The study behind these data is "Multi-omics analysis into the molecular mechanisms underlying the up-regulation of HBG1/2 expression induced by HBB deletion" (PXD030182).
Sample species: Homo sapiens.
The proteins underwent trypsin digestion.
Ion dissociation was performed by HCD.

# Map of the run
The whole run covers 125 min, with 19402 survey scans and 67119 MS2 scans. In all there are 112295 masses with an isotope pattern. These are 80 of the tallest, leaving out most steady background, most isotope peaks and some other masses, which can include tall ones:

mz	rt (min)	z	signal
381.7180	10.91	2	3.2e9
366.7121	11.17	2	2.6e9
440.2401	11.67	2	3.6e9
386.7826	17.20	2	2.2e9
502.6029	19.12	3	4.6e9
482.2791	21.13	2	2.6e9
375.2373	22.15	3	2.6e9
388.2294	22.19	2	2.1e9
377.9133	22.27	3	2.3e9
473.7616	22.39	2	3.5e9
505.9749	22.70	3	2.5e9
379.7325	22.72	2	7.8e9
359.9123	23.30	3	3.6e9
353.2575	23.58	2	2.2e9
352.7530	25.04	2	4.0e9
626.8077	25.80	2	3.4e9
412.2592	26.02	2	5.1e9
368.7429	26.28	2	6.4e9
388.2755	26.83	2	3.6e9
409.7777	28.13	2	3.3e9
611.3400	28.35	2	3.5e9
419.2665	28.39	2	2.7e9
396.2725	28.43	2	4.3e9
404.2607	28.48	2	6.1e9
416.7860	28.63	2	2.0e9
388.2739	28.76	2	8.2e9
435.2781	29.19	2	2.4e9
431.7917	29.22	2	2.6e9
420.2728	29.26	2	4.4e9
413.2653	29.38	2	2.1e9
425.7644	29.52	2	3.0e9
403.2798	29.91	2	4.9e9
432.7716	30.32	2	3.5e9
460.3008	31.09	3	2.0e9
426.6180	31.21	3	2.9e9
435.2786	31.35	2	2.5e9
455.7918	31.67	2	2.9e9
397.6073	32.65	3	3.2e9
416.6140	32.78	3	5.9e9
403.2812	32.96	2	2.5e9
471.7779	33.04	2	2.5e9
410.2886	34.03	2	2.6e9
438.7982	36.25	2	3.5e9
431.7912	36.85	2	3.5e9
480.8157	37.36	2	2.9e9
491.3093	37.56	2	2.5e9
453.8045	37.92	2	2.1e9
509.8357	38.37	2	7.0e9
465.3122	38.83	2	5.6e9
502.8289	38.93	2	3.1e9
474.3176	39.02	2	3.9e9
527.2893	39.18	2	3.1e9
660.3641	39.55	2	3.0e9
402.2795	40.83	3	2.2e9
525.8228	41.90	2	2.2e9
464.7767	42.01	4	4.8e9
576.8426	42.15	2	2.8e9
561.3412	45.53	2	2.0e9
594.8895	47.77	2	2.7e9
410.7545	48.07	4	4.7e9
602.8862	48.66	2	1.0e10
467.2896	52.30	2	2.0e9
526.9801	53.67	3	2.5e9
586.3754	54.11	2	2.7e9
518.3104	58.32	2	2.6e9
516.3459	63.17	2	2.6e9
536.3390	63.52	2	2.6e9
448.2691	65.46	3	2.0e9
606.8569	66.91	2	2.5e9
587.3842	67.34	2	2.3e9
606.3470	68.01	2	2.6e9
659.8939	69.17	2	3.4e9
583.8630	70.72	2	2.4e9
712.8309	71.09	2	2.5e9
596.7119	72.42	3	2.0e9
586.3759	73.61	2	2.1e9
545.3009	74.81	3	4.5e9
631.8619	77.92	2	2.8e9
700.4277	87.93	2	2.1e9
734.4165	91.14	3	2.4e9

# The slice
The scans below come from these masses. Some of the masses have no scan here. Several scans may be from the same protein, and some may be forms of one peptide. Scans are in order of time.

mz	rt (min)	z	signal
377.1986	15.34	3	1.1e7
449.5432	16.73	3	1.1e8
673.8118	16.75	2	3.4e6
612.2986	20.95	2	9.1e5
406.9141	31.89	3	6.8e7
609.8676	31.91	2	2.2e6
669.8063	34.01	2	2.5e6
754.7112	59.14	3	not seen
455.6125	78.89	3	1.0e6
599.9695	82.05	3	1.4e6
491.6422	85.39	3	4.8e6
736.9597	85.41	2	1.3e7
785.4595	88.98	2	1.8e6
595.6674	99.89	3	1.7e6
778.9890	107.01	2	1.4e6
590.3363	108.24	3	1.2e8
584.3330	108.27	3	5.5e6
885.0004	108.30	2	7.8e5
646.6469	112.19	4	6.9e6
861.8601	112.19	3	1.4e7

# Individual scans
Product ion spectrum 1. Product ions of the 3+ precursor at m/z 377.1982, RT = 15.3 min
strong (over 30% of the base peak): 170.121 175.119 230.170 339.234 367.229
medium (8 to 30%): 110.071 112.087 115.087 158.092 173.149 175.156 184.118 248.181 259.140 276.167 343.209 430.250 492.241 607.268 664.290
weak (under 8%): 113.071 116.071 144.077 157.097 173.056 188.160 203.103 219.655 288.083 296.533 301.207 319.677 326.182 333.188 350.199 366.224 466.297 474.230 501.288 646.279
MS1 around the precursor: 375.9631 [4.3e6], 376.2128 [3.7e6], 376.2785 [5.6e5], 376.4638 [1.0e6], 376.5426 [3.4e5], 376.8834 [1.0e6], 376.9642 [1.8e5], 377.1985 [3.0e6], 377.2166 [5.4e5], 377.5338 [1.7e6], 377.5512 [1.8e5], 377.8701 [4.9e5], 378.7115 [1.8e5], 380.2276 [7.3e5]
Possible identities: {"[+229.1629]-HVGDDTTR": "99%"}
Protein: Telomerase-binding protein EST1A (SMG6, Q86US8)
Explained peaks:
y1: 175.12
y2: 276.17
y4: 492.24
y5: 607.27
y6: 664.29
b1: 367.23
b1^2+: 184.12
b2: 466.30
b4^2+: 319.68
y1-17: 158.09
y2-17: 259.14
y4-18: 474.23
y6-18: 646.28
a1: 339.23
int VG: 157.10
int GD: 173.06
int TT: 203.10
int GDD: 288.08
immonium H: 110.07
immonium R-17: 112.09
cleaved tag: 230.17

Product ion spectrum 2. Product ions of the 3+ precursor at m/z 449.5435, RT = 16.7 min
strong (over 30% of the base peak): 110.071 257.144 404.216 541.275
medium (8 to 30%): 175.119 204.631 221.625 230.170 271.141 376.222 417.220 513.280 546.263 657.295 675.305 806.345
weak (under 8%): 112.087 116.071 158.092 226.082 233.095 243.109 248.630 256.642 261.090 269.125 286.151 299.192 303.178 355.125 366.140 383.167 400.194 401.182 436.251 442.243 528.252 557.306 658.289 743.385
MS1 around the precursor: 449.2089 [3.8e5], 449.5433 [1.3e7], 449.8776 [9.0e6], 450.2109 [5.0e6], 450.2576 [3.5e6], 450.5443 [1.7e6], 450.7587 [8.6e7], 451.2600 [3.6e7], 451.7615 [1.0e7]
Possible identities: {"[+229.1629]-C[+71.0371]HMEENQR": "90%"}
Protein: Regulator of microtubule dynamics protein 3 (RMDN3, Q96TC7)
Explained peaks:
y1: 175.12
y2: 303.18
y3: 417.22
y4: 546.26
y5: 675.31
y6: 806.35
b1: 404.22
b2: 541.28
b2^2+: 271.14
b4^2+: 401.18
y1-17: 158.09
y2-17: 286.15
y3-17: 400.19
y4-18: 528.25
y5-18: 657.30
a1: 376.22
a2: 513.28
int ME-28: 233.10
int NQ: 243.11
int ME: 261.09
immonium H: 110.07
immonium R-17: 112.09
cleaved tag: 230.17

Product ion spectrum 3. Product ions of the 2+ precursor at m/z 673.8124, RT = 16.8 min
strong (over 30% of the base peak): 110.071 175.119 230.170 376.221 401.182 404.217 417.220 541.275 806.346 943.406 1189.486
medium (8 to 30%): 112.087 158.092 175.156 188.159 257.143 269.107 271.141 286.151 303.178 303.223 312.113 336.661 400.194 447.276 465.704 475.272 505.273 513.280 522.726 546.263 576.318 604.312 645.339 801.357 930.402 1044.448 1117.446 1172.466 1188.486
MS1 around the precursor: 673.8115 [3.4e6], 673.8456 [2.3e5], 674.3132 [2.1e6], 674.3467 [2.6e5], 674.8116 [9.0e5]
Same neutral mass as scan 2, at another charge and at about the same time. Recurring here: that scan's b1, b2, b4^2+, y1, y2, y3, y4 and y6.
Possible identities: {"[+229.1629]-C[+71.0371]HMEENQR": "90%"}
Protein: Regulator of microtubule dynamics protein 3 (RMDN3, Q96TC7)
Explained peaks:
y1: 175.12
y2: 303.18
y3: 417.22
y4: 546.26
y6: 806.35
y7: 943.41
b1: 404.22
b2: 541.28
b4: 801.36
b4^2+: 401.18
b5: 930.40
b5^2+: 465.70
b6: 1044.45
b6^2+: 522.73
y1-17: 158.09
y2-17: 286.15
y3-17: 400.19
a1: 376.22
a2: 513.28
int HM: 269.11
immonium H: 110.07
immonium R-17: 112.09
cleaved tag: 230.17

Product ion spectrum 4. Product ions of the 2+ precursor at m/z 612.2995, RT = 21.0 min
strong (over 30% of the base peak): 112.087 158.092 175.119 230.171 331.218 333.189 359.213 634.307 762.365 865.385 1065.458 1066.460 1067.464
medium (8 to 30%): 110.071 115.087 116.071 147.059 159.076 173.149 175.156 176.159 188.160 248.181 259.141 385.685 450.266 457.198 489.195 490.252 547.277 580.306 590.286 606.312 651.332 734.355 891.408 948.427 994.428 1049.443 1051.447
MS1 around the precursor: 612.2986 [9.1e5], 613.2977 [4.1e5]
Possible identities: {"[+229.1629]-EMGSQEGTR": "99%"}
Protein: Telomerase-binding protein EST1A (SMG6, Q86US8)
Explained peaks:
y1: 175.12
y3: 333.19
y5: 590.29
y8: 865.39
b1: 359.21
b2: 490.25
b3: 547.28
b4: 634.31
b5: 762.37
b6: 891.41
b7: 948.43
y1-17: 158.09
y2-17: 259.14
a1: 331.22
a4: 606.31
int GT: 159.08
immonium R-17: 112.09
cleaved tag: 230.17

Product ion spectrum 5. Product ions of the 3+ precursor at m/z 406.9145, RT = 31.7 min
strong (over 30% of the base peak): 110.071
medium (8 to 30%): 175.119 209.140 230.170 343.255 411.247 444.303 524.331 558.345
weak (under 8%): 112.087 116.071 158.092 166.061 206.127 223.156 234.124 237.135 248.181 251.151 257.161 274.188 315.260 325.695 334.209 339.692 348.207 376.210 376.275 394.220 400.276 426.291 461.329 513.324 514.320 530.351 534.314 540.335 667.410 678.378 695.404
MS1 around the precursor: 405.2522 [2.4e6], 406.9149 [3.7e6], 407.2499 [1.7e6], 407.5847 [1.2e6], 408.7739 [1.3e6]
Possible identities: {"[+229.1629]-ITNHIHVR": "99%"}
Protein: DNA replication licensing factor MCM2 (MCM2, P49736)
Explained peaks:
y1: 175.12
y2: 274.19
y3: 411.25
y3^2+: 206.13
y4: 524.33
b1: 343.26
b2: 444.30
b3: 558.35
b4: 695.40
b4^2+: 348.21
y1-17: 158.09
y2-17: 257.16
y3-17: 394.22
b2-18: 426.29
b3-18: 540.34
b4-17: 678.38
b4-17^2+: 339.69
a1: 315.26
a3: 530.35
a4: 667.41
int HV-28: 209.14
int HI-28: 223.16
int HV: 237.14
int HI: 251.15
immonium H: 110.07
immonium R-17: 112.09
cleaved tag: 230.17

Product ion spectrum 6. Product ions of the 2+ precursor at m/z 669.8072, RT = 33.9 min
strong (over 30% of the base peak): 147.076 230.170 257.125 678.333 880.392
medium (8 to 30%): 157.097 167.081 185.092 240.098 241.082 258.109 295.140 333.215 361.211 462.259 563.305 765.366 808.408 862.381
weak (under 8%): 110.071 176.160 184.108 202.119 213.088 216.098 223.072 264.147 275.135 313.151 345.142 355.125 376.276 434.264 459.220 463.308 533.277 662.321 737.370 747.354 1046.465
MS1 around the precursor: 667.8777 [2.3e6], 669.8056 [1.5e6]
Possible identities: {"[+229.1629]-MTTDSDPSQQ": "99%"}
Protein: Intersectin-2 (ITSN2, Q9NZM3)
Explained peaks:
y1: 147.08
y2: 275.14
y4: 459.22
b1: 361.21
b2: 462.26
b3: 563.31
b4: 678.33
b5: 765.37
b6: 880.39
y2-18: 257.13
y2-17: 258.11
y3-17: 345.14
b5-18: 747.35
b6-18: 862.38
b8-18: 1046.47
a1: 333.22
a2: 434.26
a5: 737.37
int PS-28: 157.10
int PS-18: 167.08
int PS: 185.09
int DP: 213.09
int SQ: 216.10
int PSQ-18: 295.14
int PSQ: 313.15
cleaved tag: 230.17

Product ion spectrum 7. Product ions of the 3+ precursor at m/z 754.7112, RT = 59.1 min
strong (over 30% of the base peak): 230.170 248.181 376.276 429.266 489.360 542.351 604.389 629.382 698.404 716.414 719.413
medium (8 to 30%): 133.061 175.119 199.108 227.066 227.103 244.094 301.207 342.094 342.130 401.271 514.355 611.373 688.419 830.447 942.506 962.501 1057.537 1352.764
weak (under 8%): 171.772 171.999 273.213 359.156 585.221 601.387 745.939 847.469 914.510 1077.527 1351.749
Possible identities: {"[+229.1629]-AQLSSPEDQDDQDDIK[+229.1629]": "99%"}
Protein: Telomerase-binding protein EST1A (SMG6, Q86US8)
Explained peaks:
y1: 376.28
y2: 489.36
y3: 604.39
y4: 719.41
y5: 847.47
y6: 962.50
y7: 1077.53
b1: 301.21
b2: 429.27
b3: 542.35
b4: 629.38
b5: 716.41
b7: 942.51
b8: 1057.54
y5-17: 830.45
b4-18: 611.37
b5-18: 698.40
a1: 273.21
a2: 401.27
a3: 514.36
a4: 601.39
a5: 688.42
a7: 914.51
int PE-28: 199.11
int PE: 227.10
int DQ: 244.09
int PED: 342.13
cleaved tag: 230.17

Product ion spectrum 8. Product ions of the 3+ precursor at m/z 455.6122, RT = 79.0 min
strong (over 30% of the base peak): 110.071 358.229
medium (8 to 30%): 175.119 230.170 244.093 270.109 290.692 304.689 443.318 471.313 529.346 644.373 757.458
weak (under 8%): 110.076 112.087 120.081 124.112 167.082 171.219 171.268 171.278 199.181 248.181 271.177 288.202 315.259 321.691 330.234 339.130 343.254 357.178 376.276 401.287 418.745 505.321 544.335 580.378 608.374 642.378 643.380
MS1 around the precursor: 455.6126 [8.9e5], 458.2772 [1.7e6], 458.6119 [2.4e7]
Possible identities: {"[+229.1629]-QLHLN[+0.9840]QLIR": "99%"}
Protein: DNA replication licensing factor MCM2 (MCM2, P49736)
Explained peaks:
y1: 175.12
y2: 288.20
y3: 401.29
y4: 529.35
y5: 644.37
y6: 757.46
b1: 358.23
b2: 471.31
b3: 608.37
b3^2+: 304.69
b5^2+: 418.75
y2-17: 271.18
a1: 330.23
a2: 443.32
a3: 580.38
int N[+0.9840]Q: 244.09
int LN[+0.9840]Q: 357.18
immonium H: 110.07
immonium R-17: 112.09
cleaved tag: 230.17

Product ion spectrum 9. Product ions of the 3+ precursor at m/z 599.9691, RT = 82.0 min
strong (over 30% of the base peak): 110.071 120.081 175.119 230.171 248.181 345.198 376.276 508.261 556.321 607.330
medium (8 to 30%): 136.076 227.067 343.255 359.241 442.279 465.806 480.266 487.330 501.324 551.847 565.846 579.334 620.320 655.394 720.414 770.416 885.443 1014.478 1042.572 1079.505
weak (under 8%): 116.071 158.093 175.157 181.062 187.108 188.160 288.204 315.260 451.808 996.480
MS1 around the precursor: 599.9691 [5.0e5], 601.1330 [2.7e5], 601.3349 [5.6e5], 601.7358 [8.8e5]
Possible identities: {"[+229.1629]-DYVIEDDVNM[+15.9949]AIR": "99%"}
Protein: DNA replication licensing factor MCM2 (MCM2, P49736)
Explained peaks:
y1: 175.12
y2: 288.20
y3: 359.24
y5: 620.32
b1: 345.20
b2: 508.26
b3: 607.33
b4: 720.41
b7: 1079.51
y1-17: 158.09
y4-64: 442.28
y5-64: 556.32
y6-64: 655.39
y7-64: 770.42
y8-64: 885.44
a2: 480.27
a3: 579.33
immonium Y: 136.08
cleaved tag: 230.17

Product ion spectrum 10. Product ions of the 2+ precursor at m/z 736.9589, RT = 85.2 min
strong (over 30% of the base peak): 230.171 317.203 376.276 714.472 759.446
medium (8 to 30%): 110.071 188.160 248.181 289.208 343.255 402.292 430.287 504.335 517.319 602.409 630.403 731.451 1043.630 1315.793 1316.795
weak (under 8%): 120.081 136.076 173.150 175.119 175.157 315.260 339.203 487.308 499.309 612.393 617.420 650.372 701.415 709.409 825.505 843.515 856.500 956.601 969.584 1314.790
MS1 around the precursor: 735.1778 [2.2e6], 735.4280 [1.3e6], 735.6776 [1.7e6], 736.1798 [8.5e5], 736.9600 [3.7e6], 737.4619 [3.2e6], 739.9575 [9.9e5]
Possible identities: {"[+229.1629]-SISLEPLQK[+229.1629]": "99%"}
Protein: Ribosomal biogenesis factor (RBIS, Q8N0T1)
Explained peaks:
y1: 376.28
y2: 504.34
y3: 617.42
y4: 714.47
y5: 843.52
y6: 956.60
y7: 1043.63
b1: 317.20
b2: 430.29
b3: 517.32
b4: 630.40
b5: 759.45
b6: 856.50
b7: 969.58
y2-17: 487.31
y5-18: 825.51
b3-18: 499.31
b4-18: 612.39
a1: 289.21
a2: 402.29
a4: 602.41
a5: 731.45
int PLQ: 339.20
cleaved tag: 230.17

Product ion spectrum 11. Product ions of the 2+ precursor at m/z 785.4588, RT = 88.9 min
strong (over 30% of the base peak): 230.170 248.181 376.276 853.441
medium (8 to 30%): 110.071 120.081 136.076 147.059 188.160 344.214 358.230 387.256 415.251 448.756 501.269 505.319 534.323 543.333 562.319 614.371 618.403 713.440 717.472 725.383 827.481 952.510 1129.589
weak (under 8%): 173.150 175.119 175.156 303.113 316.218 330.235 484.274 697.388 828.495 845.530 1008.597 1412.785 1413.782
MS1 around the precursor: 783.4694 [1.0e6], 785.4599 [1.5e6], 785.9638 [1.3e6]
Possible identities: {"[+229.1629]-NAFYQVIEK[+229.1629]": "99%"}
Protein: Telomerase-binding protein EST1A (SMG6, Q86US8)
Explained peaks:
y1: 376.28
y2: 505.32
y3: 618.40
y4: 717.47
y5: 845.53
y6: 1008.60
b1: 344.21
b2: 415.25
b3: 562.32
b4: 725.38
b5: 853.44
b6: 952.51
a1: 316.22
a2: 387.26
a3: 534.32
a4: 697.39
immonium F: 120.08
immonium Y: 136.08
cleaved tag: 230.17

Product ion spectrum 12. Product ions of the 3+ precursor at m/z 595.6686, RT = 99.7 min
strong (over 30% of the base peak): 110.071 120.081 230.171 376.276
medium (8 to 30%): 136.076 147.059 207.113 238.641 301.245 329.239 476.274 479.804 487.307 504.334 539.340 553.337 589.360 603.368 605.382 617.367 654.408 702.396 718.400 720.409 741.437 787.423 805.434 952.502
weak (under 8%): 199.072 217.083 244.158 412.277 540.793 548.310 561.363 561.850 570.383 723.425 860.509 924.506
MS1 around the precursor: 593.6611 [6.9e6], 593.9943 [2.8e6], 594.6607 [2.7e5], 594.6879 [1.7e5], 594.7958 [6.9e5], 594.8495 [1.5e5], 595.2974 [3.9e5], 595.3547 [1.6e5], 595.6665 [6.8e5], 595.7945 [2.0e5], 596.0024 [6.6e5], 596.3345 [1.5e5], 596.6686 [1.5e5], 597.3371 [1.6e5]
Possible identities: {"[+229.1629]-VM[+15.9949]LESFIDTQK[+229.1629]": "99%"}
Protein: DNA replication licensing factor MCM2 (MCM2, P49736)
Explained peaks:
y1: 376.28
y2: 504.33
y3: 605.38
y4: 720.41
b1: 329.24
b2: 476.27
b3: 589.36
b4: 718.40
b5: 805.43
b6: 952.50
y2-17: 487.31
y2-17^2+: 244.16
y4-18: 702.40
b2-64: 412.28
b5-64: 741.44
b5-18: 787.42
a1: 301.25
a3: 561.36
a6: 924.51
int ES-18: 199.07
int ES: 217.08
immonium F: 120.08
cleaved tag: 230.17

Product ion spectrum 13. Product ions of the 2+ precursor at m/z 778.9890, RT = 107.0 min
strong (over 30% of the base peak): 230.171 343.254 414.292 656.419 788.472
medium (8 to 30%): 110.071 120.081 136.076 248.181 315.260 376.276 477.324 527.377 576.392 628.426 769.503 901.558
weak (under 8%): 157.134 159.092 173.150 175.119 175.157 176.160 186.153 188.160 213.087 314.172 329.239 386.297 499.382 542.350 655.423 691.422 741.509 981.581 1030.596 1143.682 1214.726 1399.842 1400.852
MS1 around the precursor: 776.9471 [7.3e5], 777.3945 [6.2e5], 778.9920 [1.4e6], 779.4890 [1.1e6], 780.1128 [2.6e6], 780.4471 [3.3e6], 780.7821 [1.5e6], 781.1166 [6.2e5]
Possible identities: {"[+229.1629]-LALELPDVTK[+229.1629]": "99%"}
Protein: Regulator of microtubule dynamics protein 3 (RMDN3, Q96TC7)
Explained peaks:
y1: 376.28
y2: 477.32
y3: 576.39
y4: 691.42
y5: 788.47
y6: 901.56
y7: 1030.60
y8: 1143.68
y9: 1214.73
b1: 343.25
b2: 414.29
b3: 527.38
b4: 656.42
b5: 769.50
b7: 981.58
a1: 315.26
a2: 386.30
a3: 499.38
a4: 628.43
a5: 741.51
int PD: 213.09
int ALE: 314.17
cleaved tag: 230.17

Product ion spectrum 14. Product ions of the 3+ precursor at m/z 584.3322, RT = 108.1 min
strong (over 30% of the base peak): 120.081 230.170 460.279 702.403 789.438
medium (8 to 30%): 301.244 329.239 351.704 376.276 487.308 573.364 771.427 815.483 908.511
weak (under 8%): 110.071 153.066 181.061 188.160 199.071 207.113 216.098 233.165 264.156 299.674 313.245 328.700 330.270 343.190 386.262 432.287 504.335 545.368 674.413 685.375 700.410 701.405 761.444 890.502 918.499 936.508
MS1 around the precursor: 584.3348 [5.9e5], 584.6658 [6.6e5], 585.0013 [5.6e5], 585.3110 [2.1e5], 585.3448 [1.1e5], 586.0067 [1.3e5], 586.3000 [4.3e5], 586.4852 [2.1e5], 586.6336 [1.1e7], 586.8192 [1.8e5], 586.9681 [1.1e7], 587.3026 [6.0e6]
Compared with scan 12, this peptide measures about 34.01 Da lighter. The peaks in common include scan 12's b1, y1 and y2.
Possible identities: {"[+229.1629]-VMLESFIDT[-18.0106]QK[+229.1629]": "55%", "[+229.1629]-VMLESFID[-18.0106]TQK[+229.1629]": "35%"}
The fragments leave the site open.
Protein: DNA replication licensing factor MCM2 (MCM2, P49736)
Explained peaks, assuming the first:
y1: 376.28
y2: 504.34
y4^2+: 351.70
y5: 815.48
b1: 329.24
b2: 460.28
b3: 573.36
b4: 702.40
b5: 789.44
b6: 936.51
y2-17: 487.31
y4-17: 685.38
y4-17^2+: 343.19
b5-18: 771.43
b6-18: 918.50
a1: 301.24
a2: 432.29
a3: 545.37
a4: 674.41
a5: 761.44
a6: 908.51
int DT[-18.0106]-18: 181.06
int DT[-18.0106]: 199.07
immonium F: 120.08
cleaved tag: 230.17

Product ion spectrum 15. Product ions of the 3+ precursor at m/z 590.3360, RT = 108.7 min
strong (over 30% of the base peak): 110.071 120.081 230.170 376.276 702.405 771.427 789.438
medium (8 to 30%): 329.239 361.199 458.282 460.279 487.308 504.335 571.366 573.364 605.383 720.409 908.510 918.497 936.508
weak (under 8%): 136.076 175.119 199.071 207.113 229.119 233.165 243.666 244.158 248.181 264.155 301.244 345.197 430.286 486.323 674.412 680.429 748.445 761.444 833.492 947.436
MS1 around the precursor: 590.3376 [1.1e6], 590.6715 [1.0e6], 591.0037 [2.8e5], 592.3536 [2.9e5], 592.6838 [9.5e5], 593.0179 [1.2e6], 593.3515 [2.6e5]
Against scan 12, the neutral mass is about 16.00 Da lighter. Recurring here: that scan's b1, y1, y2, y3 and y4. Shifted by that mass: that scan's b2 to 460.28, b3 to 573.36, b4 to 702.41, b5 to 789.44, b6 to 936.51.
Possible identities: {"[+229.1629]-VMLESFIDTQK[+229.1629]": "99%"}
Protein: DNA replication licensing factor MCM2 (MCM2, P49736)
Explained peaks:
y1: 376.28
y2: 504.34
y3: 605.38
y4: 720.41
y5: 833.49
b1: 329.24
b2: 460.28
b3: 573.36
b4: 702.41
b5: 789.44
b6: 936.51
y2-18: 486.32
y2-17: 487.31
y2-17^2+: 244.16
b5-18: 771.43
b6-18: 918.50
a1: 301.24
a4: 674.41
a5: 761.44
a6: 908.51
int ID: 229.12
immonium F: 120.08
cleaved tag: 230.17

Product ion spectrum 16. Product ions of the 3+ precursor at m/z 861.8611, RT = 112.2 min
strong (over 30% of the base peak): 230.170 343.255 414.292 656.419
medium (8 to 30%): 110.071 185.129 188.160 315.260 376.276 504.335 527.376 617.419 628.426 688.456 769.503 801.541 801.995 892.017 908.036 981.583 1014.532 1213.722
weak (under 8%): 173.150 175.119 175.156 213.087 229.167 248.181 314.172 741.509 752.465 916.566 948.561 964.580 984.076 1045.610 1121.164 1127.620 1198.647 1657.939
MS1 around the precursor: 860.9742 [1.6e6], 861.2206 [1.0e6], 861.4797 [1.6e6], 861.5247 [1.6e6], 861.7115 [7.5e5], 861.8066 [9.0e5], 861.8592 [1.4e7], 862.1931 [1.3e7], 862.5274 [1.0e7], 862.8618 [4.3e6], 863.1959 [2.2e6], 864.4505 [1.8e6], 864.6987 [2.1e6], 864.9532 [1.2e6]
Compared with scan 13, this peptide measures about 1026.60 Da heavier. Recurring here: that scan's b1, b2, b3, b4, b5, b7 and y1.
Possible identities: {"[+229.1629]-LALELPDVTK[+229.1629]EDLAIQK[+229.1629]": "99%"}
Protein: Regulator of microtubule dynamics protein 3 (RMDN3, Q96TC7)
Explained peaks:
y1: 376.28
y2: 504.34
y3: 617.42
y4: 688.46
y5: 801.54
y6: 916.57
y7: 1045.61
y9^2+: 752.47
y10^2+: 802.00
y12^2+: 908.04
y13^2+: 964.58
y16^2+: 1121.16
b1: 343.26
b2: 414.29
b3: 527.38
b4: 656.42
b5: 769.50
b7: 981.58
b12^2+: 892.02
b13^2+: 948.56
b14^2+: 984.08
a1: 315.26
a4: 628.43
a5: 741.51
int AL: 185.13
int PD: 213.09
int ALE: 314.17
cleaved tag: 230.17

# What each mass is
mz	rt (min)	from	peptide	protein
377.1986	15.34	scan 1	[+229.1629]-HVGDDTTR	SMG6
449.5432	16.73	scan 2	[+229.1629]-C[+71.0371]HMEENQR	RMDN3
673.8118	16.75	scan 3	[+229.1629]-C[+71.0371]HMEENQR	RMDN3
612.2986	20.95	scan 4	[+229.1629]-EMGSQEGTR	SMG6
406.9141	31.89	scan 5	[+229.1629]-ITNHIHVR	MCM2
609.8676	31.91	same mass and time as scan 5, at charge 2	[+229.1629]-ITNHIHVR	MCM2
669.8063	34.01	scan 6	[+229.1629]-MTTDSDPSQQ	ITSN2
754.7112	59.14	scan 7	[+229.1629]-AQLSSPEDQDDQDDIK[+229.1629]	SMG6
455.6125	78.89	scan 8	[+229.1629]-QLHLN[+0.9840]QLIR	MCM2
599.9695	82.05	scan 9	[+229.1629]-DYVIEDDVNM[+15.9949]AIR	MCM2
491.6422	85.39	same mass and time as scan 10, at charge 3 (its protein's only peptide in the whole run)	[+229.1629]-SISLEPLQK[+229.1629]	RBIS (rests on one peptide)
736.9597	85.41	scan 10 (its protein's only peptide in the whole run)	[+229.1629]-SISLEPLQK[+229.1629]	RBIS (rests on one peptide)
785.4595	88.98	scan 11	[+229.1629]-NAFYQVIEK[+229.1629]	SMG6
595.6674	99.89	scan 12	[+229.1629]-VM[+15.9949]LESFIDTQK[+229.1629]	MCM2
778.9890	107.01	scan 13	[+229.1629]-LALELPDVTK[+229.1629]	RMDN3
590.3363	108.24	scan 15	[+229.1629]-VMLESFIDTQK[+229.1629]	MCM2
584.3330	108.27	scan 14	[+229.1629]-VMLESFIDT[-18.0106]QK[+229.1629] (site uncertain)	MCM2
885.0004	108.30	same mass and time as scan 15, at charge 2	[+229.1629]-VMLESFIDTQK[+229.1629]	MCM2
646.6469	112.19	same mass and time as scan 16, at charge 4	[+229.1629]-LALELPDVTK[+229.1629]EDLAIQK[+229.1629]	RMDN3
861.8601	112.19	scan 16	[+229.1629]-LALELPDVTK[+229.1629]EDLAIQK[+229.1629]	RMDN3

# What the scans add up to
- Scans 1, 4, 7 and 11: 4 peptides of Telomerase-binding protein EST1A (SMG6, Q86US8). These scans cover residues 646-654, 845-852, 996-1011 and 1166-1174 of its 1419 residues.
- Scans 2, 3, 13 and 16: 3 peptides of Regulator of microtubule dynamics protein 3 (RMDN3, Q96TC7). These scans cover residues 128-135 and 443-459 of its 470 residues.
- Scans 5, 8, 9, 12, 14 and 15: 4 peptides of DNA replication licensing factor MCM2 (MCM2, P49736). These scans cover residues 277-284, 299-307 and 784-807 of its 904 residues.